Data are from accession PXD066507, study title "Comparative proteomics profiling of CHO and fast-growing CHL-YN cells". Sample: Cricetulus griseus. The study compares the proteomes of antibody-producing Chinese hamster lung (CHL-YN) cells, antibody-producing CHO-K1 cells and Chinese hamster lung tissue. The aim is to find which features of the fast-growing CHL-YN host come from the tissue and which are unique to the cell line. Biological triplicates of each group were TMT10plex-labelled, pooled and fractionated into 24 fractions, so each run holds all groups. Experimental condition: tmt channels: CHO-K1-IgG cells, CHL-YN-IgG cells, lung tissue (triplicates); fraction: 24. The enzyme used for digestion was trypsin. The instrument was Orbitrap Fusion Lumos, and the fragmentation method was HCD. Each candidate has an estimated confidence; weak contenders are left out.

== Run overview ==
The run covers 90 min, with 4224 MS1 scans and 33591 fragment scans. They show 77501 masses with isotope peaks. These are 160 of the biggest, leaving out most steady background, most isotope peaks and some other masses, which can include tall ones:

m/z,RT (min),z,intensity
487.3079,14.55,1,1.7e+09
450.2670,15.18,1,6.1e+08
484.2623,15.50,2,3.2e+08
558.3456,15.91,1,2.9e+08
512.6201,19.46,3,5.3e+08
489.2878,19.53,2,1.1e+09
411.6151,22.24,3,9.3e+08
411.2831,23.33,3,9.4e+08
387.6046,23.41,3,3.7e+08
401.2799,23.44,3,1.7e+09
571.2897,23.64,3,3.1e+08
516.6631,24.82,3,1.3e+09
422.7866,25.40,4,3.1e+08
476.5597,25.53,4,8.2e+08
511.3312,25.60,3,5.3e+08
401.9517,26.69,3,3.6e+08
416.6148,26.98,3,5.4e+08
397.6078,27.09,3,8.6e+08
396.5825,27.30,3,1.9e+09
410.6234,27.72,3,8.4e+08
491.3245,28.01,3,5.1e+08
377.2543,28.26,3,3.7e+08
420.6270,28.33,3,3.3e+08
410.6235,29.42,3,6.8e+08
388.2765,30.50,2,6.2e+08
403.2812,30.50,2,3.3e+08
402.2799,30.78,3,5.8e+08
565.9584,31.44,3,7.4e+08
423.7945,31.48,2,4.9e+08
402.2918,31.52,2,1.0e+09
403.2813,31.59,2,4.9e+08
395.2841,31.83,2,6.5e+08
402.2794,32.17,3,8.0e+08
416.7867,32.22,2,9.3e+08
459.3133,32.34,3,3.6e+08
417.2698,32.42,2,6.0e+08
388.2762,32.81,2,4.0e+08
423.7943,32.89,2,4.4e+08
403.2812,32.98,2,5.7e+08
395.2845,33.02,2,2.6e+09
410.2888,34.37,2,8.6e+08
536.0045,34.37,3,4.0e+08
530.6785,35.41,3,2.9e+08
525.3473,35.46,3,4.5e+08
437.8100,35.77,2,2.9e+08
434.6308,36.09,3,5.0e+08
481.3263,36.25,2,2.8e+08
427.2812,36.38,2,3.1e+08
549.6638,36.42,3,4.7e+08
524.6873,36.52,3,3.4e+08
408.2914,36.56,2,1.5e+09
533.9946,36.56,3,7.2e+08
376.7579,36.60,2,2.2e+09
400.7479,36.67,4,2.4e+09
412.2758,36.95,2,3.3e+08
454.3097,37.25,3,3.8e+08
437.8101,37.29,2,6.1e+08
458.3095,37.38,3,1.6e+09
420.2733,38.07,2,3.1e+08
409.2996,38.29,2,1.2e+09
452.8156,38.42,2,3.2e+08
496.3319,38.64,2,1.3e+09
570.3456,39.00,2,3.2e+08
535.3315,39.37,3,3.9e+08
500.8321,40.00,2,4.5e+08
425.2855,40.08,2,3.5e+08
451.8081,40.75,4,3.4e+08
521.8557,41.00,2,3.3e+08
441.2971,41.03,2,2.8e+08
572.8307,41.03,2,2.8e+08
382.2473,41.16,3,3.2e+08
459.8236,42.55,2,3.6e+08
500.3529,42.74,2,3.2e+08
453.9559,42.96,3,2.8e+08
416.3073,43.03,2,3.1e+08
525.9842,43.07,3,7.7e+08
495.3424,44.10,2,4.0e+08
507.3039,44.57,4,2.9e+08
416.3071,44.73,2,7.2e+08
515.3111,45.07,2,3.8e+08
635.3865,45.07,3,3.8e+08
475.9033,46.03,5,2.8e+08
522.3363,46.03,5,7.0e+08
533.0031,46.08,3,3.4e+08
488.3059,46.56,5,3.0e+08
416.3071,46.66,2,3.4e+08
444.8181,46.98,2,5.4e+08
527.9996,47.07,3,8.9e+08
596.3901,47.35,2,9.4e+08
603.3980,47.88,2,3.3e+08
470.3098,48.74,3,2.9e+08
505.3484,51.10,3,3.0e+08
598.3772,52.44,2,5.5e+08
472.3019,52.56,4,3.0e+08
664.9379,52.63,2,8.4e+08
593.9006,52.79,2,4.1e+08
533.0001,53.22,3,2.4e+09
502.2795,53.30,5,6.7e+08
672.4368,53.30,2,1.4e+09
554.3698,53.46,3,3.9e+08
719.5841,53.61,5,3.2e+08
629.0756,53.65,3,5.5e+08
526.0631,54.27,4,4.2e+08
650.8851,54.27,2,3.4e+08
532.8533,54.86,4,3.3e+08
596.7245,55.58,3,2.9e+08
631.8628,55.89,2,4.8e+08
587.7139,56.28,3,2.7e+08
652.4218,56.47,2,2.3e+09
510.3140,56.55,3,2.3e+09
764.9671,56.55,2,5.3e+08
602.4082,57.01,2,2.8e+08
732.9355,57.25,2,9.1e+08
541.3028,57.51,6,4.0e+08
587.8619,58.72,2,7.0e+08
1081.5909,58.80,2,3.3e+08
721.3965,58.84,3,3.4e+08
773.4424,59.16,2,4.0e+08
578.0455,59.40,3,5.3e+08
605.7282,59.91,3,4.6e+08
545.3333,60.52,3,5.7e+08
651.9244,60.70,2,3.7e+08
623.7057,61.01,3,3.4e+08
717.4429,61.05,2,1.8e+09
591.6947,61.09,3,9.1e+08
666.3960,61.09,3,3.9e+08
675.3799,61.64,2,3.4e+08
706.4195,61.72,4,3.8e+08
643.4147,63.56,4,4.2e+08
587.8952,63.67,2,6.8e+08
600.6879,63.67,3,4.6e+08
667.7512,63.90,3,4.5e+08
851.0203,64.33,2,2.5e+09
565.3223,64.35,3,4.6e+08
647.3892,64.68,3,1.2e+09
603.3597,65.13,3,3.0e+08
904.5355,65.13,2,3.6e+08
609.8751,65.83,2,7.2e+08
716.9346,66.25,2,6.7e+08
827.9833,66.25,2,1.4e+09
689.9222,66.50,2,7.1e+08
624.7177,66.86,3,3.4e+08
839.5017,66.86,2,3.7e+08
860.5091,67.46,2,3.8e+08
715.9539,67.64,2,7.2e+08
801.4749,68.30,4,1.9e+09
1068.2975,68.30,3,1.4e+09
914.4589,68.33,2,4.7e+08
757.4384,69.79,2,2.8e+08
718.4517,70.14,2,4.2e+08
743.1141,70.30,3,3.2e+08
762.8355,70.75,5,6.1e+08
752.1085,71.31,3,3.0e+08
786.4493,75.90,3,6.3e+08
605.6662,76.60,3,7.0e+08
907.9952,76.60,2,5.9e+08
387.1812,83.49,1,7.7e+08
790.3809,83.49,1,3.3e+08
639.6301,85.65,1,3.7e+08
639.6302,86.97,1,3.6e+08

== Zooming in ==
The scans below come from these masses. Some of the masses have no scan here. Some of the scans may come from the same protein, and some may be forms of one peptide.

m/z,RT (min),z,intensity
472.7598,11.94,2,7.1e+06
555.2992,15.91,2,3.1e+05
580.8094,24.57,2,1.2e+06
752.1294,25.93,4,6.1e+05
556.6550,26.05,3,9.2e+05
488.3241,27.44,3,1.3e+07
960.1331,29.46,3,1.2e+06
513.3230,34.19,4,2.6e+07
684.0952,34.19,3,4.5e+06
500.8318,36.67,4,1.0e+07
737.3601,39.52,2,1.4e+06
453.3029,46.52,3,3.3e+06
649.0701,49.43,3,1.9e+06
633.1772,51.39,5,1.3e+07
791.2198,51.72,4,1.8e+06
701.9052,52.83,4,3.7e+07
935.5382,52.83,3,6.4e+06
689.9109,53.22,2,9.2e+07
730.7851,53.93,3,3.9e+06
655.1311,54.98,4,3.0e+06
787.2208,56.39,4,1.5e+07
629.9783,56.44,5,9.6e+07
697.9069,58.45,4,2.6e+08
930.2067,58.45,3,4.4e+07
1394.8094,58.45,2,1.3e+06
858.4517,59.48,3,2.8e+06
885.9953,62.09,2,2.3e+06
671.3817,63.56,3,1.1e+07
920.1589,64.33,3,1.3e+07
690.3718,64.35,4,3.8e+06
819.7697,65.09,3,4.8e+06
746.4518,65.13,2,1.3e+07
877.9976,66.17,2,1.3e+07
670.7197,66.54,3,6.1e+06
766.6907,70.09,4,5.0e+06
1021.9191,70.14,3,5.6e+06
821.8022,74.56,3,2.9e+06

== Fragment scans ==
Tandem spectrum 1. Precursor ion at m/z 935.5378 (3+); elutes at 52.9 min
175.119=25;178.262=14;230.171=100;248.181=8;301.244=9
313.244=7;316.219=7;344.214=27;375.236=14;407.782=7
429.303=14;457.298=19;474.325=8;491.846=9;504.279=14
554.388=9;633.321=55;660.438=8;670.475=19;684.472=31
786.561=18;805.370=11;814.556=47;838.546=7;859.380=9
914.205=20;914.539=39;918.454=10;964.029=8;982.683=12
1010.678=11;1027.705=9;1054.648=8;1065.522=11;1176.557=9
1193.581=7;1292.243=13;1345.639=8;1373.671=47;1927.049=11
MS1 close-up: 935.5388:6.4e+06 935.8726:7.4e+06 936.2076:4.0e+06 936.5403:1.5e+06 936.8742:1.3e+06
Assigned peaks:
230.171: whole tag
633.321: y5
1373.671: y12-CH4SO
814.556: b3
914.539: p-CH4SO^3 iso1
684.472: b6^2
344.214: b1
175.119: y1
914.205: p-CH4SO^3
457.298: b2
786.561: a3
504.279: y4
429.303: a2
375.236: y3
982.683: a5
1010.678: b5
1065.522: y9
1927.049: y15-CH4SO
805.370: y7
918.454: y8
554.388: int(K(tmt)PV)
1176.557: y10-NH3
407.782: b3^2
1193.581: y10
316.219: a1
Proposed sequence: (tmt)-NLK(tmt)PVK(tmt)PM(ox)QFLGDEETVR
Confidence: very high, 99%

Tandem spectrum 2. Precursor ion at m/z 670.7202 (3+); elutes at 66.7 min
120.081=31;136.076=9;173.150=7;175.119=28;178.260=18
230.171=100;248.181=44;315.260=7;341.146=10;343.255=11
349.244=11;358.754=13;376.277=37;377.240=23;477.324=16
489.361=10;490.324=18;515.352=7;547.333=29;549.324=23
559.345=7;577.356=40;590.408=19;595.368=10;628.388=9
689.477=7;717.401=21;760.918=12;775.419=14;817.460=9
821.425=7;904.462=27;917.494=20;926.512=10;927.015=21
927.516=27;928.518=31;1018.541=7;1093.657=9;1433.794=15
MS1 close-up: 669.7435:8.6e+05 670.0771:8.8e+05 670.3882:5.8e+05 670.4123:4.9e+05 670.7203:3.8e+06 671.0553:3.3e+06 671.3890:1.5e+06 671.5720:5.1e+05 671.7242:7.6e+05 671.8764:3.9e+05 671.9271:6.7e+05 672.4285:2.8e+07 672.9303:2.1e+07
Assigned peaks:
230.171: whole tag
577.356: b3
120.081: imm. F
547.333: y7^2
175.119: y1
377.240: b1
717.401: y10^2
917.494: b6
490.324: b2
1433.794: y10
358.754: y4^2
760.918: y11^2
349.244: a1
341.146: int(PQD)
817.460: y12^2
1093.657: y7
1018.541: b7
559.345: b3-H2O
515.352: y2-NH3
Proposed sequence: (tmt)-FLSPQDTFEALK(tmt)R
Confidence: very high, 99%
Apparently also in the isolation window: (tmt)-TFAPEEISAM(ox)VLTK(tmt) (3+, m/z 671.05): y1 376.277, y2 477.324, b3 549.324, y3 590.408, y4 689.477, b5 775.419, b6 904.462

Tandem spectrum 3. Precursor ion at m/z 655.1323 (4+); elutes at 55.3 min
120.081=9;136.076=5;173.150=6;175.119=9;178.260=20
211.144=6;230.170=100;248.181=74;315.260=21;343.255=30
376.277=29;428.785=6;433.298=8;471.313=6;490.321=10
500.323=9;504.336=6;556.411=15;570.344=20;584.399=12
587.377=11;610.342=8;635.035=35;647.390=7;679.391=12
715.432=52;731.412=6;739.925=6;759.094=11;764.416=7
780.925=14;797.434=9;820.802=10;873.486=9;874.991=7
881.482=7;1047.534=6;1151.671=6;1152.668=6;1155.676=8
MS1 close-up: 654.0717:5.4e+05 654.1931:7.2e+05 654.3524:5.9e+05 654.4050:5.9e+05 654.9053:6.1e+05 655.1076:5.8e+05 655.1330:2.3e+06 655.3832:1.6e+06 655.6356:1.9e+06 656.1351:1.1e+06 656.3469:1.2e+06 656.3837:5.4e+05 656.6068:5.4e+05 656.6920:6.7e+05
Assigned peaks:
230.170: whole tag
715.432: y4
635.035: b12^3
343.255: b1
376.277: y1
315.260: a1
570.344: b8^2
759.094: y15^3
587.377: b3
490.321: y2
797.434: y9^2
120.081: imm. F
764.416: int(DQYK(tmt))
881.482: y11^2
739.925: y8^2
428.785: b5^2
731.412: y8-NH3^2
136.076: imm. Y
Proposed sequence: (tmt)-IPFIRPADQYK(tmt)DPQNK(tmt)
Confidence: very high, 99%

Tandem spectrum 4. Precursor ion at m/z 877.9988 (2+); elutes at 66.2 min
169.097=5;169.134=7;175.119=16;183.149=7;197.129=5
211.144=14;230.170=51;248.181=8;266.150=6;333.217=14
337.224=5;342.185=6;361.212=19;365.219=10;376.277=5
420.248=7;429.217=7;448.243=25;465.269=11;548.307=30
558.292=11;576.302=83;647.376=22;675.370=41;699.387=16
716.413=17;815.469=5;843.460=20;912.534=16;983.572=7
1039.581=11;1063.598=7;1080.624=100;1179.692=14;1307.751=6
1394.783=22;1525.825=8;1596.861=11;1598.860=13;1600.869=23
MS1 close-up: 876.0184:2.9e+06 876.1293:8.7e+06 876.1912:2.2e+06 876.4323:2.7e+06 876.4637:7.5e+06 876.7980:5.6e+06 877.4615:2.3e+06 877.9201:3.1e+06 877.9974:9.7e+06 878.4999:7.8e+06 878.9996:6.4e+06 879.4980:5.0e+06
Assigned peaks:
1080.624: y10
576.302: b3
230.170: whole tag
675.370: b4
548.307: a3
448.243: b2
647.376: a4
1394.783: y13
843.460: b6
361.212: b1
716.413: y6
912.534: y8
699.387: y6-NH3
175.119: y1
333.217: a1
211.144: int(PL)
1179.692: y11
558.292: b3-H2O
1039.581: b8
365.219: int(VPAP)
1063.598: y10-NH3
183.149: int(PL-CO)
169.134: int(VP-CO)
429.217: int(PLMS)
983.572: y9
420.248: a2
342.185: int(PLM)
266.150: int(PAP)
1307.751: y12
169.097: int(PA)
197.129: int(VP)
815.469: a6
Proposed sequence: (tmt)-MSQVPAPVPLMSLR
Confidence: very high, 99%

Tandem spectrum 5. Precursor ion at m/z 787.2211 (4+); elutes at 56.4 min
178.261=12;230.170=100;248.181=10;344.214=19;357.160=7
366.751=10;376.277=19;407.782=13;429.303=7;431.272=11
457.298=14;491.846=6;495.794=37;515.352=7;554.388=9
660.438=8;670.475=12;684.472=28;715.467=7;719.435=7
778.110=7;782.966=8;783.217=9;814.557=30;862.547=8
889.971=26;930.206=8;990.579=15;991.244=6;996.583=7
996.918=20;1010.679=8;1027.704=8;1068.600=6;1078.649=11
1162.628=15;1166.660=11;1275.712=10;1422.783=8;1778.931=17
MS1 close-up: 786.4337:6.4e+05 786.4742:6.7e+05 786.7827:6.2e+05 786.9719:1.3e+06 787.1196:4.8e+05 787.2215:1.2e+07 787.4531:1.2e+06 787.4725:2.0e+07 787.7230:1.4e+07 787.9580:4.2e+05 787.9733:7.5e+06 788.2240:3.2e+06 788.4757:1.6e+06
Relative to scan 1, the neutral mass is about 341.26 Da heavier. Shared peaks include that scan's b1, b2, b3, b3^2, b5 and b6^2.
Assigned peaks:
230.170: whole tag
495.794: y6^2
814.557: b3
684.472: b6^2
889.971: y13^2
376.277: y1
344.214: b1
1778.931: y13
990.579: y6
1162.628: y8
457.298: b2
407.782: b3^2
431.272: y5^2
1078.649: b13^2
1166.660: y16^2
366.751: y4^2
1275.712: y9
554.388: int(K(tmt)PV)
783.217: p-NH3^4 iso1
782.966: p-NH3^4
862.547: b9^2
1422.783: y10
1010.679: b5
515.352: y2-NH3
778.110: y16^3
429.303: a2
357.160: int(PMQ)
719.435: b13^3
715.467: y4-NH3
1068.600: y14^2
Proposed sequence: (tmt)-NLK(tmt)PVK(tmt)PMQFLGDEETVRK(tmt)
Confidence: very high, 99%

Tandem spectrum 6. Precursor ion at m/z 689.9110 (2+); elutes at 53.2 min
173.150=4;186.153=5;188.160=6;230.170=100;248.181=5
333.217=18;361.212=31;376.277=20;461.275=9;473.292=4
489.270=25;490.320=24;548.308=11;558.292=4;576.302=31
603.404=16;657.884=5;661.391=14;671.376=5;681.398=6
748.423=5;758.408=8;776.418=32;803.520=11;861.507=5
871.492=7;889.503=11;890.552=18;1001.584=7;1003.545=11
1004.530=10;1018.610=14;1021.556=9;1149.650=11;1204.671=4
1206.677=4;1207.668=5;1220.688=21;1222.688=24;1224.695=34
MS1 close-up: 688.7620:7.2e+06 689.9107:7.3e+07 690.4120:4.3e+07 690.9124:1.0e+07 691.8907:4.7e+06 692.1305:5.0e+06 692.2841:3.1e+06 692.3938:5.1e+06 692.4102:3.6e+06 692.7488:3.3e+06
Assigned peaks:
230.170: whole tag
776.418: b5
576.302: b3
361.212: b1
489.270: b2
490.320: y2
376.277: y1
333.217: a1
890.552: y6
603.404: y3
1018.610: y7
1003.545: b7
889.503: b6
803.520: y5
548.308: a3
461.275: a2
758.408: b5-H2O
871.492: b6-H2O
1001.584: y7-NH3
681.398: p-NH3^2
748.423: a5
861.507: a6
671.376: b4-H2O
558.292: b3-H2O
473.292: y2-NH3
Proposed sequence: (tmt)-MQSLSLNK(tmt)
Confidence: very high, 99%

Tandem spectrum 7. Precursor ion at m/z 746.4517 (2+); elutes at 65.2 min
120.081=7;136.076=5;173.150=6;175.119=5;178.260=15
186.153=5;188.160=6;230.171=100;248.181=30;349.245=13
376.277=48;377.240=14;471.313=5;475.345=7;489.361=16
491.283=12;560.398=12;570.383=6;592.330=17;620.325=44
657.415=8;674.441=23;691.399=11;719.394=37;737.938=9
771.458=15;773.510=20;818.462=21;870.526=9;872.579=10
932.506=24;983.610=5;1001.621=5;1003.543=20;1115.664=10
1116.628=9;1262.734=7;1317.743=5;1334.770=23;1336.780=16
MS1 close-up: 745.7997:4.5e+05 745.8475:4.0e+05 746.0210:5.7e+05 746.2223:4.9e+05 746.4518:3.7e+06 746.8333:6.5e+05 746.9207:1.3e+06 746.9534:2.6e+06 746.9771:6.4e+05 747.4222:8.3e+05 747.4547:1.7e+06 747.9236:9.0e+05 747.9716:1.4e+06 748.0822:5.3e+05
Assigned peaks:
230.171: whole tag
376.277: y1
620.325: b3
719.394: b4
932.506: b6
674.441: y4
818.462: b5
773.510: y5
1003.543: b7
592.330: a3
489.361: y2
377.240: b1
349.245: a1
491.283: b2
560.398: y3
691.399: a4
872.579: y6
1115.664: y8
737.938: p-NH3^2
1116.628: b8
657.415: y4-NH3
120.081: imm. F
983.610: y7-H2O
1001.621: y7
Proposed sequence: (tmt)-FNEVVNALK(tmt)
Confidence: very high, 99%

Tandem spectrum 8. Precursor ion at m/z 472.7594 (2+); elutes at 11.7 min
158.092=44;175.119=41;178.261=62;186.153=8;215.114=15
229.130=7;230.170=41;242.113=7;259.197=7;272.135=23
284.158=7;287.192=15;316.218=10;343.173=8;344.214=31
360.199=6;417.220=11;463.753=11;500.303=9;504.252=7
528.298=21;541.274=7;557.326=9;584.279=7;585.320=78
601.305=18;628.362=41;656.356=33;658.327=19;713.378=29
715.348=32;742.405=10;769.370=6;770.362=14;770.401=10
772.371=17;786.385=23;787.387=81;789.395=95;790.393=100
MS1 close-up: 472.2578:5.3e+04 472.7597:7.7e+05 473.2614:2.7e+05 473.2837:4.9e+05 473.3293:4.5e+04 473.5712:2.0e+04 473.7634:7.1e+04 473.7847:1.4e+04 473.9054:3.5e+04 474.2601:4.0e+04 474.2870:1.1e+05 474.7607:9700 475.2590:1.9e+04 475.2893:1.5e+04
Assigned peaks:
585.320: b5
158.092: y1-NH3
175.119: y1
230.170: whole tag
628.362: a6
656.356: b6
344.214: b2
713.378: b7
272.135: y3-NH3
528.298: b4
658.327: y8
601.305: y7
215.114: y2-NH3
287.192: b1
463.753: p-H2O^2
417.220: y5
770.401: b8
742.405: a8
316.218: a2
500.303: a4
557.326: a5
343.173: y4-NH3
259.197: a1
584.279: y7-NH3
242.113: int(GPS)
504.252: y6
360.199: y4
Proposed sequence: (tmt)-GGPSGAGGR
Confidence: very high, 99%

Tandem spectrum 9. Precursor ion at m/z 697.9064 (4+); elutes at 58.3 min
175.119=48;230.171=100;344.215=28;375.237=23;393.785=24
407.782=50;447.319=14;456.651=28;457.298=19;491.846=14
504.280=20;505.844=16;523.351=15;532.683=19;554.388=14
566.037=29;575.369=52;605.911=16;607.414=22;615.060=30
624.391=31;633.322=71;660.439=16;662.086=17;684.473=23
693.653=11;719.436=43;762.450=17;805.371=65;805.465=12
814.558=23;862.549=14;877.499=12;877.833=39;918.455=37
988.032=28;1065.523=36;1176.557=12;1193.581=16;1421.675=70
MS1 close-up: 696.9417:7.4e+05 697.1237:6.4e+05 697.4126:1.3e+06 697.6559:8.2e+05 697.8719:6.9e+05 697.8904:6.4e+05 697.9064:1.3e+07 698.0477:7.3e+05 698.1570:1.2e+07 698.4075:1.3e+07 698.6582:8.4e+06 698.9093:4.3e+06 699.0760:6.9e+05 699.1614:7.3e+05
Against scan 1, the neutral mass is about 16.00 Da lighter. Shared peaks include that scan's y1, y3, y4, y5, y7, y8, y9 and y10.
Assigned peaks:
230.171: whole tag
633.322: y5
1421.675: y12
805.371: y7
575.369: b9^3
407.782: b3^2
175.119: y1
719.436: b13^3
918.455: y8
1065.523: y9
624.391: b10^3
456.651: b6^3
988.032: y15^2
344.215: b1
684.473: b6^2
814.558: b3
375.237: y3
504.280: y4
457.298: b2
532.683: b8^3
662.086: b11^3
762.450: b14^3
505.844: b5^2
1193.581: y10
554.388: int(K(tmt)PV)
862.549: b9^2
805.465: b15^3
1176.557: y10-NH3
693.653: p-NH3^4
Proposed sequence: (tmt)-NLK(tmt)PVK(tmt)PMQFLGDEETVR
Confidence: very high, 99%

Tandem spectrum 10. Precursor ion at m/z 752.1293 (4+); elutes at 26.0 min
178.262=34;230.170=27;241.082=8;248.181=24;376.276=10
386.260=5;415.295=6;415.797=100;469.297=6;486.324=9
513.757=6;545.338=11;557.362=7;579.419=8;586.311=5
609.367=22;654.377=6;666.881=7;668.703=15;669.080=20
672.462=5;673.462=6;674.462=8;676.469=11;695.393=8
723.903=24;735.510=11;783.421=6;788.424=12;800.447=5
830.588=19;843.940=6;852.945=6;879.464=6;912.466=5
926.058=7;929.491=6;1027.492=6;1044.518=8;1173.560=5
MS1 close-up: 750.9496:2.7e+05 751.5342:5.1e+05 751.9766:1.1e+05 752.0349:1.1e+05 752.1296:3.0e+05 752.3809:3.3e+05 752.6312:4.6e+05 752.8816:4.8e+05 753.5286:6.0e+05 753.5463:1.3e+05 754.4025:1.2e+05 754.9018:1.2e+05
Assigned peaks:
415.797: y3^2
230.170: whole tag
723.903: y11^2
609.367: y8^2
830.588: y3
788.424: y12^2
545.338: y6^2
376.276: y1
486.324: b2
695.393: y10^2
1044.518: b7
666.881: y9^2
557.362: b3
783.421: b5-NH3
852.945: y13^2
654.377: b4-NH3
843.940: y13-H2O^2
929.491: b6
1027.492: b7-NH3
469.297: b2-NH3
513.757: b7-H2O^2
912.466: b6-NH3
800.447: b5
1173.560: b8
Proposed sequence: QK(tmt)ANEEDEQEEGGDGASGDPK(tmt)K(tmt)
Confidence: very high, 99%

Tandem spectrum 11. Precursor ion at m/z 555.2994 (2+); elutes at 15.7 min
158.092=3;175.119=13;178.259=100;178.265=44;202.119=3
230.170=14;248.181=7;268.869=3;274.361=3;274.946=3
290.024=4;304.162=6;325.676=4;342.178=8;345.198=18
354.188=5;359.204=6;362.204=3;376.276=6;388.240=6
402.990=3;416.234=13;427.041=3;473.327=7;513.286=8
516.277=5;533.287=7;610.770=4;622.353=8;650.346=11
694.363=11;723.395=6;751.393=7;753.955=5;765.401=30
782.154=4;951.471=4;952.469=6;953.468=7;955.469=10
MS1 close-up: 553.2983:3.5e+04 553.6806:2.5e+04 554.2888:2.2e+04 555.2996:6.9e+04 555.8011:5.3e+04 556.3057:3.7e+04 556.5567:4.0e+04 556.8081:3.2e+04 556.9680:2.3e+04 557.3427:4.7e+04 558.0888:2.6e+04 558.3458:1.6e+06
Assigned peaks:
765.401: y7
345.198: b1
230.170: whole tag
416.234: b2
175.119: y1
694.363: y6
650.346: b4
622.353: a4
342.178: y3-NH3
513.286: b3
751.393: b5
388.240: a2
723.395: a5
359.204: y3
325.676: b4^2
158.092: y1-NH3
Proposed sequence: (tmt)-DAPHTPSR
Confidence: very high, 99%

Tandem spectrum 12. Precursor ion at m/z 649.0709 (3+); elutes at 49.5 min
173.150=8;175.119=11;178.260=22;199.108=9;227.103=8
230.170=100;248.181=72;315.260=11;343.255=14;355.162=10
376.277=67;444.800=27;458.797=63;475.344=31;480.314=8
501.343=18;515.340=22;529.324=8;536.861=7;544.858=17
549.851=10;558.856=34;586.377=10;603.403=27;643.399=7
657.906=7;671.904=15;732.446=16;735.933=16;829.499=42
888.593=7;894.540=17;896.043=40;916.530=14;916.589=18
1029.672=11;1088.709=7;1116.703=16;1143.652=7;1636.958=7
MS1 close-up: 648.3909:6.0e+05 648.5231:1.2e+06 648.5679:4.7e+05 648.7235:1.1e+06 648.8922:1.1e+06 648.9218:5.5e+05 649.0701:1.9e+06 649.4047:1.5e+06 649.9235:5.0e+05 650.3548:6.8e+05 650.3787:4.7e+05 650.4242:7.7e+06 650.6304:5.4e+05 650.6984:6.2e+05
Assigned peaks:
230.170: whole tag
376.277: y1
458.797: b4^2
829.499: y5
558.856: b6^2
475.344: y2
603.403: y3
515.340: b5^2
916.589: b4
1116.703: b6
732.446: y4
735.933: b9^2
671.904: b8^2
916.530: y6
343.255: b1
1029.672: b5
315.260: a1
355.162: int(PEQ)
549.851: b6-H2O^2
586.377: y3-NH3
199.108: int(PE-CO)
227.103: int(PE)
1088.709: a6
888.593: a4
643.399: p-NH3^3
Proposed sequence: (tmt)-LK(tmt)SELSPEQVK(tmt)
Confidence: very high, 99%

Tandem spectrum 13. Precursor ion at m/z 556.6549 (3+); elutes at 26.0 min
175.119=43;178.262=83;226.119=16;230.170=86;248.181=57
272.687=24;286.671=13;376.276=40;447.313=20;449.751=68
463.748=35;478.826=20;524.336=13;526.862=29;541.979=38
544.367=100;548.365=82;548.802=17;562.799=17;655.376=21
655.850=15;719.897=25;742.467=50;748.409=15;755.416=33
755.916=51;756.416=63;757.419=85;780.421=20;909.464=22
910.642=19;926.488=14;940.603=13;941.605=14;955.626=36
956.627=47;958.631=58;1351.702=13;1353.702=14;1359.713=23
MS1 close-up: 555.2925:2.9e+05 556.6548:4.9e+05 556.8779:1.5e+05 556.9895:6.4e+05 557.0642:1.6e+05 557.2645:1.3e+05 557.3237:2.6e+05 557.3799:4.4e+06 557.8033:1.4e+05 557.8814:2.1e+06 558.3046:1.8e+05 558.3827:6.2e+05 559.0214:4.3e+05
Assigned peaks:
544.367: y3
230.170: whole tag
742.467: y5
376.276: y1
463.748: b6^2
272.687: y3^2
909.464: b6-NH3
655.376: y10^2
447.313: y2
780.421: b5-NH3
562.799: b8^2
926.488: b6
286.671: b3^2
Proposed sequence: (tmt)-EGRPQEPTPAK(tmt)
Confidence: very high, 99%

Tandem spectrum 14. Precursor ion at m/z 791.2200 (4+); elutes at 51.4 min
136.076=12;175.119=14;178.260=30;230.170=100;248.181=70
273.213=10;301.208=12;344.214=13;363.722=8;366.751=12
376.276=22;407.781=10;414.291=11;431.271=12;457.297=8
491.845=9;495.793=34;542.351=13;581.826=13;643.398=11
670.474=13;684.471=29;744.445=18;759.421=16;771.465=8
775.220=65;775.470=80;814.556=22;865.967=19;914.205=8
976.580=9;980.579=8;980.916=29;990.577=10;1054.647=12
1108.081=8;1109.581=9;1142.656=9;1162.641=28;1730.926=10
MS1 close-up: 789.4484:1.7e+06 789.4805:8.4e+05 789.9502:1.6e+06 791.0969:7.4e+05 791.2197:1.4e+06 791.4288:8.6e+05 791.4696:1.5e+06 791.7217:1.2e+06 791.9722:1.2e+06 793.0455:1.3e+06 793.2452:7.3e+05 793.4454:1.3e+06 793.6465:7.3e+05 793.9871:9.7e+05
Against scan 5, the neutral mass is about 16.00 Da heavier. Recurring here: that scan's b3, b3^2, b6^2, y1, y4^2, y5^2, y6 and y6^2.
Assigned peaks:
230.170: whole tag
775.470: p-CH4SO^4 iso1
775.220: p-CH4SO^4
495.793: y6^2
684.471: b6^2
376.276: y1
814.556: b3
344.214: b1
431.271: y5^2
366.751: y4^2
1730.926: y13-CH4SO
990.577: y6
407.781: b3^2
1142.656: b14-NH3^2
457.297: b2
Proposed sequence: (tmt)-NLK(tmt)PVK(tmt)PM(ox)QFLGDEETVRK(tmt)
Confidence: very high, 99%

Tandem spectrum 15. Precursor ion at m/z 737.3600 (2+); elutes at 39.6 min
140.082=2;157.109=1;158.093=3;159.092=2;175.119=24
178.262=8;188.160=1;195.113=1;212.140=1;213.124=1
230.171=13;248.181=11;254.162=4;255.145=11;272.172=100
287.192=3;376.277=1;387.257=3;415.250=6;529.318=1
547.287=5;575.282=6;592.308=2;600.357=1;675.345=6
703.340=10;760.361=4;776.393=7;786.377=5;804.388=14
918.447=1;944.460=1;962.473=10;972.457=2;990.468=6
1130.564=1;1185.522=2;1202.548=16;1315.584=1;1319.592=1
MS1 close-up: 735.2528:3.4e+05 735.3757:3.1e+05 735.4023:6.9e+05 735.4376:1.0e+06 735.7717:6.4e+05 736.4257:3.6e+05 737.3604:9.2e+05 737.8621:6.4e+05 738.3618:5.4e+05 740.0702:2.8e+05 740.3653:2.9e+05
Assigned peaks:
272.172: y2
175.119: y1
1202.548: b8
804.388: b5
230.171: whole tag
255.145: y2-NH3
703.340: b4
962.473: a6
776.393: a5
990.468: b6
675.345: a4
575.282: b3
415.250: b2
547.287: a3
786.377: b5-H2O
254.162: y2-H2O
287.192: b1
158.093: y1-NH3
387.257: a2
159.092: imm. W
972.457: b6-H2O
1185.522: b8-NH3
157.109: y1-H2O
Proposed sequence: (tmt)-GQC(cam)QTWPDPR
Confidence: very high, 99%

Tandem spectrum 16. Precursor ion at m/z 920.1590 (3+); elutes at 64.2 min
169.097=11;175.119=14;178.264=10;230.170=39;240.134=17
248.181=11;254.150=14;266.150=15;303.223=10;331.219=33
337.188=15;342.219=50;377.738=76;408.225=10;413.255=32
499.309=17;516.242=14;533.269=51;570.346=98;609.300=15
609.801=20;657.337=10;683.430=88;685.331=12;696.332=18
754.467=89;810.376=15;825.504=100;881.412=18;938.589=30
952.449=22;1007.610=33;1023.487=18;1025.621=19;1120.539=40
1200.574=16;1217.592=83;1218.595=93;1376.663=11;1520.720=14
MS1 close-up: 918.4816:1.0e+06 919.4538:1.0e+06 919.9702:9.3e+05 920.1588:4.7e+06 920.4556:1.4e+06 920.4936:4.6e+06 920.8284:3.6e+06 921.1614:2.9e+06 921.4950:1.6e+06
Assigned peaks:
825.504: b7
570.346: b4
1218.595: y12 iso1
754.467: b6
683.430: b5
1217.592: y12
533.269: y5
1120.539: y11
230.170: whole tag
331.219: b1
1007.610: b9-H2O
938.589: b8
952.449: y9
609.801: y12^2 iso1
1025.621: b9
1023.487: y10
881.412: y8
696.332: y6
499.309: b3
240.134: int(PAA)
1200.574: y12-NH3
810.376: y7
337.188: int(PPAA)
609.300: y12^2
266.150: int(PPA)
516.242: y5-NH3
175.119: y1
169.097: int(PA)
408.225: int(PPAAA)
303.223: a1
Proposed sequence: (tmt)-TPAALAALSLTGSGTPPAAANYPSSSR
Confidence: very high, 99%

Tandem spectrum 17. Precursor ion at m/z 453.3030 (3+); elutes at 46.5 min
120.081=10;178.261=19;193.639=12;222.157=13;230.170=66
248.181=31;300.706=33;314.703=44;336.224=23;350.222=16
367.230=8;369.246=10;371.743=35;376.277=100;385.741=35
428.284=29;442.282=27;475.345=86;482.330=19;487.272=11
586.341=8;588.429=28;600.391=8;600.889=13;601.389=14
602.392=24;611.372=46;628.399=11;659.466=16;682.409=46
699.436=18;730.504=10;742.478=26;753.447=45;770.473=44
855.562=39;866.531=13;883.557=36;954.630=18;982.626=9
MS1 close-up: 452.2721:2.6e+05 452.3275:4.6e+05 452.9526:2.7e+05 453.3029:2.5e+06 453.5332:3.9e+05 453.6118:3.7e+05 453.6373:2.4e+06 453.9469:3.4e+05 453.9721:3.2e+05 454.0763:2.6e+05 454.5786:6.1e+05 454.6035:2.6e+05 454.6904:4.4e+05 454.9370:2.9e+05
Assigned peaks:
376.277: y1
475.345: y2
230.170: whole tag
611.372: b3-NH3
682.409: b4-NH3
753.447: b5-NH3
770.473: b5
314.703: b3^2
855.562: a6
883.557: b6
385.741: b5^2
588.429: y3
442.282: b6^2
742.478: a5
482.330: b2-NH3
954.630: a7
699.436: b4
350.222: b4^2
659.466: y4
866.531: b6-NH3
193.639: b1^2
628.399: b3
730.504: y5
982.626: b7
Proposed sequence: (tmt)-RLEAALVK(tmt)
Confidence: very high, 99%

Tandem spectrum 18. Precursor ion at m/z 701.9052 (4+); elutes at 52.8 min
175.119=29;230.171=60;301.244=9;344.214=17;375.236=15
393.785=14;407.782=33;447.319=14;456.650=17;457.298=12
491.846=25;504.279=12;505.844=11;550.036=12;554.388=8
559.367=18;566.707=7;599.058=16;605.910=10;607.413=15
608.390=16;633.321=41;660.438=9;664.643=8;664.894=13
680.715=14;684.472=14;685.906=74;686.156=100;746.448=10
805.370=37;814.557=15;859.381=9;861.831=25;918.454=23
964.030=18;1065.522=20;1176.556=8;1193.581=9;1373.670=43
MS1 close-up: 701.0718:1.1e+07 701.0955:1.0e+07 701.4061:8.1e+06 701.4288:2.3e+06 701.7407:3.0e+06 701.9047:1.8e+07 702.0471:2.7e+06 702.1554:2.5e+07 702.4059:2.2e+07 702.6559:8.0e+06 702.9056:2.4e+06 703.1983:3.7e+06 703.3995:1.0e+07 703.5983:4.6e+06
Same neutral mass as scan 1, at another charge and at about the same time. The peaks in common include scan 1's y1, y3, y4, y5, y7, y8, y9 and y10.
Assigned peaks:
686.156: p-CH4SO^4 iso1
685.906: p-CH4SO^4
230.171: whole tag
1373.670: y12-CH4SO
633.321: y5
805.370: y7
407.782: b3^2
175.119: y1
918.454: y8
1065.522: y9
344.214: b1
456.650: b6^3
375.236: y3
814.557: b3
684.472: b6^2
504.279: y4
457.298: b2
505.844: b5^2
1193.581: y10
554.388: int(K(tmt)PV)
1176.556: y10-NH3
Proposed sequence: (tmt)-NLK(tmt)PVK(tmt)PM(ox)QFLGDEETVR
Confidence: very high, 99%

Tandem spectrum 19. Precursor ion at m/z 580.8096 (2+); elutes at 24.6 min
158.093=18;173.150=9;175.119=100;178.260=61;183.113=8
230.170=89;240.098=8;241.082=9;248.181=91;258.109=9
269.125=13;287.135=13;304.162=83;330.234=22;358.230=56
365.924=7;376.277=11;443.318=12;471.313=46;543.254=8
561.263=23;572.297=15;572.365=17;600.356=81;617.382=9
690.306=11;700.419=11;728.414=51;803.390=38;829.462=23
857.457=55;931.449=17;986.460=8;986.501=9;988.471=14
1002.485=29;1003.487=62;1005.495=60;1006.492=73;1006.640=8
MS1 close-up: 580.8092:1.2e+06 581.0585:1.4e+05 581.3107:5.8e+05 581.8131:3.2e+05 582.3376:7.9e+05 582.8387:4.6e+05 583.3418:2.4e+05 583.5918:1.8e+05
Assigned peaks:
175.119: y1
230.170: whole tag
304.162: y2
600.356: b3
358.230: b1
857.457: b5
728.414: b4
471.313: b2
803.390: y6
829.462: a5
561.263: y4
330.234: a1
158.093: y1-NH3
572.365: a3
572.297: p-NH3^2
287.135: y2-NH3
443.318: a2
700.419: a4
690.306: y5
258.109: int(EQ)
986.501: b6
543.254: y4-H2O
240.098: int(EQ-H2O)
Proposed sequence: (tmt)-QLEQEER
Confidence: very high, 99%

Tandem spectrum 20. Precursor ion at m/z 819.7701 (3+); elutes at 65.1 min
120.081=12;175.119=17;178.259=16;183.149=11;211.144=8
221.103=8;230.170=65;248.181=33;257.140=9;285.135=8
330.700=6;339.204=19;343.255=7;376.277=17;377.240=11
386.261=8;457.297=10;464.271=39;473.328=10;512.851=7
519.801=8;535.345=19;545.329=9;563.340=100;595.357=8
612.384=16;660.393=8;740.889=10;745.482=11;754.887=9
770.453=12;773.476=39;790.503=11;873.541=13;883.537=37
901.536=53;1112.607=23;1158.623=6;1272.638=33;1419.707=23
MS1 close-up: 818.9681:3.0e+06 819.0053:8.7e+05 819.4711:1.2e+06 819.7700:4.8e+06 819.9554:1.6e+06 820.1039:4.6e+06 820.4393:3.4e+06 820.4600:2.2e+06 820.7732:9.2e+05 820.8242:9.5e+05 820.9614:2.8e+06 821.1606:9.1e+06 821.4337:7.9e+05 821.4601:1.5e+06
Assigned peaks:
563.340: b3
230.170: whole tag
901.536: b6
464.271: b2
773.476: b5
883.537: y8
1272.638: y12
1419.707: y13
1112.607: y11
535.345: a3
339.204: int(PLQ)
175.119: y1
612.384: y5
873.541: a6
770.453: y7
120.081: imm. F
183.149: int(PL-CO)
377.240: b1
745.482: a5
545.329: b3-H2O
257.140: int(HF-CO)
285.135: int(HF)
595.357: y5-NH3
211.144: int(PL)
519.801: b7^2
660.393: b4
Proposed sequence: (tmt)-FSVPLQHFC(cam)GGDLGTPIQVR
Confidence: very high, 99%

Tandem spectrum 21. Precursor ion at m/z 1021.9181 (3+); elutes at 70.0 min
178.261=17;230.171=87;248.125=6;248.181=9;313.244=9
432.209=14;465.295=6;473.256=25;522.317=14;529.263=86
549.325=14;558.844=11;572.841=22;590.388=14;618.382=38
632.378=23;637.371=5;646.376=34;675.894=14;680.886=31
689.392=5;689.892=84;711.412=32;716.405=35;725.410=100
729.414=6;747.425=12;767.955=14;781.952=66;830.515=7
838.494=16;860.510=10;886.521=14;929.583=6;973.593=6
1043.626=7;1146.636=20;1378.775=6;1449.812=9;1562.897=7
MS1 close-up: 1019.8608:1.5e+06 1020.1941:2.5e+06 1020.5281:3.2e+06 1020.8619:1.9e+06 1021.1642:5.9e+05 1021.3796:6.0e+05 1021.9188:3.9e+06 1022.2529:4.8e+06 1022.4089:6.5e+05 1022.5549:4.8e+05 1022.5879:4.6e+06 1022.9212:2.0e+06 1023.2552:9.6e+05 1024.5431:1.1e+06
Assigned peaks:
725.410: b10^2
230.171: whole tag
529.263: y5
689.892: b9^2
781.952: b11^2
618.382: int(PYK(tmt))
716.405: b10-H2O^2
646.376: b8^2
680.886: b9-H2O^2
473.256: b3
572.841: b7^2
1146.636: y8
838.494: b12^2
522.317: b6^2
432.209: y4
886.521: y6
747.425: int(EPYK(tmt))
1449.812: b10
830.515: b4
1043.626: b6
1562.897: b11
248.125: y2
465.295: b5^2
1378.775: b9
929.583: b5
637.371: b8-H2O^2
Proposed sequence: (tmt)-GADK(tmt)VNTFSALLLEPYK(tmt)PPSTQ
Confidence: very high, 99%

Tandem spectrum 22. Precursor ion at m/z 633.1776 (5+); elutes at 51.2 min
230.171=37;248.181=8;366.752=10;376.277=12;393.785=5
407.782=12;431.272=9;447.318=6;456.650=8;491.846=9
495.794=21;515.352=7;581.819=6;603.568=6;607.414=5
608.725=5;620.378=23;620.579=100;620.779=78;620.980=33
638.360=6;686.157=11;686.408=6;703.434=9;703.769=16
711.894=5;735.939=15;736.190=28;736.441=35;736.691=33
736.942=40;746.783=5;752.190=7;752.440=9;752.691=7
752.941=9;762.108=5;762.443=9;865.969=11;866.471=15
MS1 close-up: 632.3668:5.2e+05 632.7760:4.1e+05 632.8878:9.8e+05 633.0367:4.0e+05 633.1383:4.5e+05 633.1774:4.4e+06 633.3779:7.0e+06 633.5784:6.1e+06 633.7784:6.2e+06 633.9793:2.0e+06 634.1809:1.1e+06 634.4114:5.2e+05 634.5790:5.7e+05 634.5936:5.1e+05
Same neutral mass as scan 14, in a different charge state and at about the same time. The peaks in common include scan 14's b3^2, y1, y4^2, y5^2 and y6^2.
Assigned peaks:
230.171: whole tag
620.378: p-CH4SO^5
495.794: y6^2
407.782: b3^2
376.277: y1
366.752: y4^2
431.272: y5^2
456.650: b6^3
515.352: y2-NH3
581.819: y8^2
638.360: y9^2
711.894: y10^2
Proposed sequence: (tmt)-NLK(tmt)PVK(tmt)PM(ox)QFLGDEETVRK(tmt)
Confidence: high, 90%

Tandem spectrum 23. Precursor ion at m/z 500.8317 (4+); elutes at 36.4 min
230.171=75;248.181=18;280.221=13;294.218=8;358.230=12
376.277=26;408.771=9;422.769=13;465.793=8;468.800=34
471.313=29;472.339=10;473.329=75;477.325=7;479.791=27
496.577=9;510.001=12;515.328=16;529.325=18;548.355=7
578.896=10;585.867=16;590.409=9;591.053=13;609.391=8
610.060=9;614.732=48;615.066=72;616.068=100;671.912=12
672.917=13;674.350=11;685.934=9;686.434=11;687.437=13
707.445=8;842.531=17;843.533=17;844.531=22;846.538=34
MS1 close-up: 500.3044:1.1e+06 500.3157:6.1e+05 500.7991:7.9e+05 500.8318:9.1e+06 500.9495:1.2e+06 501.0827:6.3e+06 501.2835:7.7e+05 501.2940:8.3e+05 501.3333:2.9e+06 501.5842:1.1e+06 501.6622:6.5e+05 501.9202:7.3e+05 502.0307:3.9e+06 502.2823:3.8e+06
Assigned peaks:
473.329: y2
230.171: whole tag
479.791: b4^2
376.277: y1
844.531: b3
529.325: b5^2
585.867: b6^2
422.769: b3^2
510.001: b7^3
472.339: y4^2
578.896: y6^2
496.577: p-NH3^4
294.218: b1^2
707.445: y8^2
Proposed sequence: (tmt)-K(tmt)QENVLK(tmt)PK(tmt)
Confidence: very high, 99%

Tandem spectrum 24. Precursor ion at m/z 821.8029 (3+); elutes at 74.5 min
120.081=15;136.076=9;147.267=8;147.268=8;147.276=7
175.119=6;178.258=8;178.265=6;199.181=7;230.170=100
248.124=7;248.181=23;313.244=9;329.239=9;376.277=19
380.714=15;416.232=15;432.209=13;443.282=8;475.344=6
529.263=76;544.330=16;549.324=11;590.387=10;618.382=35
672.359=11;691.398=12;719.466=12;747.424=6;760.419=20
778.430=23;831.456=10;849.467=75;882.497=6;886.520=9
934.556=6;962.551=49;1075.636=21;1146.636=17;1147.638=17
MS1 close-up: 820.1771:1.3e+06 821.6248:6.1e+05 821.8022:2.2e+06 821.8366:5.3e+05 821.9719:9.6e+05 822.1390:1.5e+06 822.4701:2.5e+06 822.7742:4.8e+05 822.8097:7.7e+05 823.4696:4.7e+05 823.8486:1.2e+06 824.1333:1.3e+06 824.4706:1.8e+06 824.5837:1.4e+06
Relative to scan 21, the neutral mass is about 600.35 Da lighter. The peaks in common include that scan's y2, y4, y5, y6 and y8. Moved by the same mass: that scan's b5 to 329.239 (b1 here), b6 to 443.282 (b2 here), b9 to 778.430 (b5 here), b10 to 849.467 (b6 here), b11 to 962.551 (b7 here).
Assigned peaks:
230.170: whole tag
529.263: y5
849.467: b6
962.551: b7
618.382: int(PYK(tmt))
778.430: b5
1075.636: b8
760.419: b5-H2O
1147.638: y8 iso1
1146.636: y8
544.330: b3
120.081: imm. F
432.209: y4
691.398: b4
831.456: b6-H2O
136.076: imm. Y
329.239: b1
886.520: y6
443.282: b2
248.124: y2
747.424: int(EPYK(tmt))
934.556: a7
Proposed sequence: (tmt)-VNTFSALLLEPYK(tmt)PPSTQ
Confidence: very high, 99%

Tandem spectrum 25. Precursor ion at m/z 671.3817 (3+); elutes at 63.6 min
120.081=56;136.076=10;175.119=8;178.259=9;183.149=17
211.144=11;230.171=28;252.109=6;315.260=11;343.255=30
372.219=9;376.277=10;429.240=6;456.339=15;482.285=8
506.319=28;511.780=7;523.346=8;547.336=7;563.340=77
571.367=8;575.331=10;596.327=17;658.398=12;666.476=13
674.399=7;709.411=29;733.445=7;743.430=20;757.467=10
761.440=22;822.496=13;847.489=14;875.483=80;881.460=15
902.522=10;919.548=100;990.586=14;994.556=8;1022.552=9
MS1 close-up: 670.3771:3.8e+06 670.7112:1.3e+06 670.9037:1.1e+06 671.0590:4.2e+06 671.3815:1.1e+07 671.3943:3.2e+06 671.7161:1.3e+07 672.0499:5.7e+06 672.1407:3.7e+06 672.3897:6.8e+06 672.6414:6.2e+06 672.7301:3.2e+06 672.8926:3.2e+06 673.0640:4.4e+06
Assigned peaks:
919.548: y8
875.483: b6
563.340: b3
120.081: imm. F
343.255: b1
709.411: y6
506.319: b2
230.171: whole tag
761.440: b5
743.430: b5-H2O
596.327: y5
183.149: int(PI-CO)
847.489: a6
990.586: y9
822.496: y7
315.260: a1
211.144: int(PI)
575.331: int(PIINH)
136.076: imm. Y
902.522: y8-NH3
1022.552: b7
994.556: a7
482.285: y4
175.119: y1
733.445: a5
674.399: int(PIINHV)
252.109: int(NH)
Proposed sequence: (tmt)-LYGPTNFAPIINHVAR
Confidence: very high, 99%

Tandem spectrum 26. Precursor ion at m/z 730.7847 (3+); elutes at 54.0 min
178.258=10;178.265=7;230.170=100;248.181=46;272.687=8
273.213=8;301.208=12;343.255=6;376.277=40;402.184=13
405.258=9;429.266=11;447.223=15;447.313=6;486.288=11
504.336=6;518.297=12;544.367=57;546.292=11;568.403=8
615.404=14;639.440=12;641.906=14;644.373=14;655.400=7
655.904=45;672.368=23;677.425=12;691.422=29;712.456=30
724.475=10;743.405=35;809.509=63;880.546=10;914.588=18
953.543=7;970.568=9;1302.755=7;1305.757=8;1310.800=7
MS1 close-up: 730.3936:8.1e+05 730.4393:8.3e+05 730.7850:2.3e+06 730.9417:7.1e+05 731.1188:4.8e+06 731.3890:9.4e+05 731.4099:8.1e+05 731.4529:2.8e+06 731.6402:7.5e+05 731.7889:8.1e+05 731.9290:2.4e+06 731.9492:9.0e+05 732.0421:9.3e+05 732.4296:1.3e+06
Assigned peaks:
230.170: whole tag
809.509: y6
544.367: y3
655.904: b8^2
376.277: y1
743.405: b5
712.456: y5
691.422: b9^2
672.368: b4
615.404: y4
644.373: a4
639.440: int(APLK(tmt))
301.208: b1
486.288: b3
429.266: b2
880.546: y7
724.475: y10^2
405.258: y6^2
272.687: y3^2
568.403: int(PLK(tmt))
273.213: a1
953.543: b7
1310.800: b8
447.313: y2
Proposed sequence: (tmt)-AQGWAPLK(tmt)APPAPAK(tmt)
Confidence: very high, 99%

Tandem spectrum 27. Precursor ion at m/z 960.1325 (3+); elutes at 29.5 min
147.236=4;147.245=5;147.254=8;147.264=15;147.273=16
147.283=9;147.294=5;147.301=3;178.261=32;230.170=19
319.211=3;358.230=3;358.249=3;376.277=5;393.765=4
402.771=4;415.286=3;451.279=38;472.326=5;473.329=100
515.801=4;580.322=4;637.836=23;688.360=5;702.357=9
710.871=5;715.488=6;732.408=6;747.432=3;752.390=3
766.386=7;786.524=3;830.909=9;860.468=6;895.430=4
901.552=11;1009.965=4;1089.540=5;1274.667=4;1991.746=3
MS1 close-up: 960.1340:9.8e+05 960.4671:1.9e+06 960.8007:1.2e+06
Assigned peaks:
473.329: y2
451.279: b4^2
637.836: b7^2
230.170: whole tag
901.552: b4
702.357: b8^2
830.909: b10^2
766.386: b9^2
732.408: y5
715.488: b2
860.468: y7
376.277: y1
1089.540: y10
515.801: b5^2
1009.965: b14^2
895.430: b11^2
580.322: b6^2
393.765: b3^2
1274.667: b7
786.524: b3
358.249: b2^2
358.230: b1
Proposed sequence: (tmt)-QK(tmt)AN(deam)EEDEQEEGGDGASGDPK(tmt)
Confidence: very high, 99%

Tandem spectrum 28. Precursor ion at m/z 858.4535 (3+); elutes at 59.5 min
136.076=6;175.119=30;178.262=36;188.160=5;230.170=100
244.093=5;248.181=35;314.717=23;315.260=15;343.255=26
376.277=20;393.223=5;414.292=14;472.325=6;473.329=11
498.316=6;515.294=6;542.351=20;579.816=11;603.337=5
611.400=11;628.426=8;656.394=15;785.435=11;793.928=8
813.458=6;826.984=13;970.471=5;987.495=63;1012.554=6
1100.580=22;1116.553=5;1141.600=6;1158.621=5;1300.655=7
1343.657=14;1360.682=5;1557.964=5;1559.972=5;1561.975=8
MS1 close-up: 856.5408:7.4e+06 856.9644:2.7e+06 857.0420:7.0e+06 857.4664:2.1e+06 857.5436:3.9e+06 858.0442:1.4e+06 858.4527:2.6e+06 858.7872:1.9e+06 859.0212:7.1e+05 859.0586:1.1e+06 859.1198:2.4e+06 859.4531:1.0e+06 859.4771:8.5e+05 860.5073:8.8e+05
Assigned peaks:
230.170: whole tag
987.495: b7
175.119: y1
343.255: b1
314.717: y5^2
1100.580: b8
542.351: b3
656.394: b4
315.260: a1
1343.657: y12-NH3
414.292: b2
611.400: y5-NH3
785.435: b5
579.816: y10^2
628.426: y5
793.928: y14^2
813.458: y7-NH3
1141.600: y10-NH3
515.294: y9^2
1012.554: y9-NH3
498.316: y4-NH3
970.471: b7-NH3
244.093: int(NE)
1360.682: y12
1158.621: y10
Proposed sequence: (tmt)-IAQNESDLISDEAQSDLALRR
Confidence: very high, 99%

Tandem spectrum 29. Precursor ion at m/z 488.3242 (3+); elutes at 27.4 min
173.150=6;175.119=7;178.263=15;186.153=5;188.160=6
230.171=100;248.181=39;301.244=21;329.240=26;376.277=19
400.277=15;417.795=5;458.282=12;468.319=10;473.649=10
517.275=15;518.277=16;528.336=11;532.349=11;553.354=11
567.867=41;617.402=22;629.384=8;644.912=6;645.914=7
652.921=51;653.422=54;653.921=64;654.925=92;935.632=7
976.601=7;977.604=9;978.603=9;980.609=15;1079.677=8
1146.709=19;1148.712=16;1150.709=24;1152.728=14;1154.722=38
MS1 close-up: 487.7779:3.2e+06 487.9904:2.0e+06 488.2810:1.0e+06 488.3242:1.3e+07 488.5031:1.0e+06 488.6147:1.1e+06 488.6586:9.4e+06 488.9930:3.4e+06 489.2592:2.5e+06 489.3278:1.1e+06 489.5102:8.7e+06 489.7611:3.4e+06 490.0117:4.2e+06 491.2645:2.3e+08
Assigned peaks:
230.171: whole tag
567.867: y6^2
329.240: b1
301.244: a1
376.277: y1
400.277: b2
528.336: b3
532.349: y5^2
468.319: y4^2
629.384: b4
935.632: y4
417.795: y3^2
Proposed sequence: (tmt)-VAQTTK(tmt)K(tmt)
Confidence: very high, 99%

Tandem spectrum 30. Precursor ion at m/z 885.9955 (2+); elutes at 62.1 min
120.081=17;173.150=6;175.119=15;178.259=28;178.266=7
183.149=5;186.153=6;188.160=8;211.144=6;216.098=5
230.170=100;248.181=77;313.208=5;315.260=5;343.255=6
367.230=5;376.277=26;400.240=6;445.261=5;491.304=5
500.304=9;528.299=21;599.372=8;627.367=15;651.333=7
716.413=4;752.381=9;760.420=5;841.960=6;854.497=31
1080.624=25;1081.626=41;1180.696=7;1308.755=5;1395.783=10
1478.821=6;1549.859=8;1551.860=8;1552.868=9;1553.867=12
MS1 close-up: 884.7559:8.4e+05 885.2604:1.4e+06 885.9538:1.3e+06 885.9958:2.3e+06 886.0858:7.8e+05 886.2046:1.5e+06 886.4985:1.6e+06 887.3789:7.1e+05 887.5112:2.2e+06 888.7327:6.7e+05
Compared with scan 4, the neutral mass is about 15.99 Da heavier. Shared peaks include that scan's y1, y6 and y10.
Assigned peaks:
230.170: whole tag
1080.624: y10
528.299: b3-CH4SO
175.119: y1
627.367: b4-CH4SO
400.240: b2-CH4SO
716.413: y6
Proposed sequence: (tmt)-M(ox)SQVPAPVPLMSLR
Confidence: low, 60%

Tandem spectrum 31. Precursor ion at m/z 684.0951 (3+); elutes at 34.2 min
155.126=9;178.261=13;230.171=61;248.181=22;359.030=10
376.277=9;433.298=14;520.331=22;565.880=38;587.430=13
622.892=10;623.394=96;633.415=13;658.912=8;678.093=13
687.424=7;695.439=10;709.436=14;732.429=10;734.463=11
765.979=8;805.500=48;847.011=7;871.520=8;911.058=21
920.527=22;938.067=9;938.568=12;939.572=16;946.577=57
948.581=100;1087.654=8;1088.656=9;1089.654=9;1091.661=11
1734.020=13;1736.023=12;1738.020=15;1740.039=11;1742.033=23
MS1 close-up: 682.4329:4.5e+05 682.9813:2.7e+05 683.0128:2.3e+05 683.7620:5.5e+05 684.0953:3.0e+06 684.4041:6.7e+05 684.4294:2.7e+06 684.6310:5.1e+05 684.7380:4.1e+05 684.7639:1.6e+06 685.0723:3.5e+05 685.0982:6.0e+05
Assigned peaks:
623.394: b5^2
230.171: whole tag
805.500: y6
565.880: b4^2
920.527: y7
520.331: y3
709.436: b7^2
433.298: y2
633.415: y4
678.093: p-H2O^3
587.430: b1
734.463: y5
732.429: y10^2
376.277: y1
658.912: b6^2
765.979: b8^2
Proposed sequence: (tmt)-K(tmt)AK(tmt)DDATLSGK(tmt)
Confidence: very high, 99%

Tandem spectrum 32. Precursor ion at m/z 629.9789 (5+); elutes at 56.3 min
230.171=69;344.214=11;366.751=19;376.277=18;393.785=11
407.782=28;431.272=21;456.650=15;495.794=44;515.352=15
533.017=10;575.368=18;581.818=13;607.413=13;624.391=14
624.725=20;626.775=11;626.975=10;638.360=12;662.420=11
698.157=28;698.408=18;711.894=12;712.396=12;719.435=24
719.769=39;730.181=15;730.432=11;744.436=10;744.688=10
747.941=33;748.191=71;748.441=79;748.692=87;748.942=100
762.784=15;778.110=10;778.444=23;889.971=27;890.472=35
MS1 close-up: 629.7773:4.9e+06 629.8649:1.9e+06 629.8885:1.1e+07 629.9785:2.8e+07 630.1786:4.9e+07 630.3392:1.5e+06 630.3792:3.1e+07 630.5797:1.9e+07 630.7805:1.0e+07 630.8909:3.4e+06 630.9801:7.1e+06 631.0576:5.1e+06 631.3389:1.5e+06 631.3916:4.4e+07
The same neutral mass as scan 5, in a different charge state and at about the same time. Recurring here: scan 5's b3^2, b13^3, y1, y4^2, y5^2, y6^2, y13^2 and y16^3.
Assigned peaks:
230.171: whole tag
495.794: y6^2
719.769: b13^3 iso1
890.472: y13^2 iso1
407.782: b3^2
889.971: y13^2
719.435: b13^3
778.444: y16^3 iso1
431.272: y5^2
624.725: b10^3 iso1
366.751: y4^2
575.368: b9^3
376.277: y1
456.650: b6^3
515.352: y2-NH3
624.391: b10^3
581.818: y8^2
638.360: y9^2
712.396: y10^2 iso1
711.894: y10^2
344.214: b1
778.110: y16^3
Proposed sequence: (tmt)-NLK(tmt)PVK(tmt)PMQFLGDEETVRK(tmt)
Confidence: very high, 99%

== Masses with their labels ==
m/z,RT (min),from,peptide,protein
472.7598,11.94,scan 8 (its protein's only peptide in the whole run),(tmt)-GGPSGAGGR,C1H4orf3 (rests on one peptide)
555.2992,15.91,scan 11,(tmt)-DAPHTPSR,Srrm2
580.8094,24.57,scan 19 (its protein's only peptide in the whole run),(tmt)-QLEQEER,Mns1 (rests on one peptide)
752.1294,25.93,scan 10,QK(tmt)ANEEDEQEEGGDGASGDPK(tmt)K(tmt),Heat-and acid-stable phosphoprotein (A0A061I927)
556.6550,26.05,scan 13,(tmt)-EGRPQEPTPAK(tmt),Srrm2
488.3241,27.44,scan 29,(tmt)-VAQTTK(tmt)K(tmt),Heat-and acid-stable phosphoprotein (A0A061I927)
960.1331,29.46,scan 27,(tmt)-QK(tmt)AN(deam)EEDEQEEGGDGASGDPK(tmt),Heat-and acid-stable phosphoprotein (A0A061I927)
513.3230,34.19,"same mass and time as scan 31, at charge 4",(tmt)-K(tmt)AK(tmt)DDATLSGK(tmt),Heat-and acid-stable phosphoprotein (A0A061I927)
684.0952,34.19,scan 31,(tmt)-K(tmt)AK(tmt)DDATLSGK(tmt),Heat-and acid-stable phosphoprotein (A0A061I927)
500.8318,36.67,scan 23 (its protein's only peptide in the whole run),(tmt)-K(tmt)QENVLK(tmt)PK(tmt),Mrpl52 (rests on one peptide)
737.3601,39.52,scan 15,(tmt)-GQC(cam)QTWPDPR,Srrm2
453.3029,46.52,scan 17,(tmt)-RLEAALVK(tmt),Srrm2
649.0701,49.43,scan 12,(tmt)-LK(tmt)SELSPEQVK(tmt),Srrm2
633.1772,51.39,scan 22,(tmt)-NLK(tmt)PVK(tmt)PM(ox)QFLGDEETVRK(tmt),Pgam1
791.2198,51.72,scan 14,(tmt)-NLK(tmt)PVK(tmt)PM(ox)QFLGDEETVRK(tmt),Pgam1
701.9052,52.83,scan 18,(tmt)-NLK(tmt)PVK(tmt)PM(ox)QFLGDEETVR,Pgam1
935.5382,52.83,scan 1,(tmt)-NLK(tmt)PVK(tmt)PM(ox)QFLGDEETVR,Pgam1
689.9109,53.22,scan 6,(tmt)-MQSLSLNK(tmt),Heat-and acid-stable phosphoprotein (A0A061I927)
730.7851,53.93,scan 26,(tmt)-AQGWAPLK(tmt)APPAPAK(tmt),Copine-1 (A0A9J7H1G1)
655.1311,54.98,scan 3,(tmt)-IPFIRPADQYK(tmt)DPQNK(tmt),Myo6
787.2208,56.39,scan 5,(tmt)-NLK(tmt)PVK(tmt)PMQFLGDEETVRK(tmt),Pgam1
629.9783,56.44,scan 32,(tmt)-NLK(tmt)PVK(tmt)PMQFLGDEETVRK(tmt),Pgam1
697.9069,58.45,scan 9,(tmt)-NLK(tmt)PVK(tmt)PMQFLGDEETVR,Pgam1
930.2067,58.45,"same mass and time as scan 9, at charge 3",(tmt)-NLK(tmt)PVK(tmt)PMQFLGDEETVR,Pgam1
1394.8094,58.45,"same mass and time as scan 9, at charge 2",(tmt)-NLK(tmt)PVK(tmt)PMQFLGDEETVR,Pgam1
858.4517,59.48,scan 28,(tmt)-IAQNESDLISDEAQSDLALRR,Myo6
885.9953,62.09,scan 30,(tmt)-M(ox)SQVPAPVPLMSLR (uncertain),"Srrm2, if the peptide is right"
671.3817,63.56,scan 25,(tmt)-LYGPTNFAPIINHVAR,Copine-1 (A0A9J7H1G1)
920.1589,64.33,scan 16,(tmt)-TPAALAALSLTGSGTPPAAANYPSSSR,Srrm2
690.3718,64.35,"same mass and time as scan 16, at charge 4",(tmt)-TPAALAALSLTGSGTPPAAANYPSSSR,Srrm2
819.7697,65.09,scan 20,(tmt)-FSVPLQHFC(cam)GGDLGTPIQVR,Copine-1 (A0A9J7H1G1)
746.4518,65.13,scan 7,(tmt)-FNEVVNALK(tmt),Myo6
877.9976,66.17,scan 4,(tmt)-MSQVPAPVPLMSLR,Srrm2
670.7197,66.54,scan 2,(tmt)-FLSPQDTFEALK(tmt)R,Copine-1 (A0A9J7H1G1)
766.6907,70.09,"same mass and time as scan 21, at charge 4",(tmt)-GADK(tmt)VNTFSALLLEPYK(tmt)PPSTQ,ASNA1
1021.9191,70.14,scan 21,(tmt)-GADK(tmt)VNTFSALLLEPYK(tmt)PPSTQ,ASNA1
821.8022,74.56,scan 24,(tmt)-VNTFSALLLEPYK(tmt)PPSTQ,ASNA1

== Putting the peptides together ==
- Scans 1, 5, 9, 14, 18, 22 and 32: 2 peptides of Phosphoglycerate mutase (Pgam1, A0A8C2QCM0). These scans cover residues 223-241 of its 254 residues.
- Scans 2, 20, 25 and 26: 4 peptides of Copine-1 (LOC100756430, A0A9J7H1G1). These scans cover residues 350-362, 1118-1137, 1311-1326 and 1441-1455 of its 1463 residues.
- Scans 3, 7 and 28: 3 peptides of Unconventional myosin-VI (Myo6, A0A8C2N3K5). These scans cover residues 853-861, 1016-1036 and 1168-1183 of its 1280 residues.
- Scans 4, 11, 12, 13, 15, 16 and 17: 7 peptides of Serine/arginine repetitive matrix 2 (Srrm2, A0A8C2M1J9). These scans cover residues 44-51, 1031-1040, 1099-1109, 1427-1434, 2163-2176, 2257-2283 and 2546-2556 of its 2704 residues. Scan 30 may belong here too.
- Scans 6, 10, 27, 29 and 31: 5 peptides of Heat-and acid-stable phosphoprotein (H671_4g11474, A0A061I927). These scans cover residues 52-73, 109-115, 182-192 and 194-201 of its 201 residues.
- Scans 21 and 24: 2 peptides of ATPase Asna1 (ASNA1, A0A061IEH0). These scans cover residues 335-356 of its 356 residues.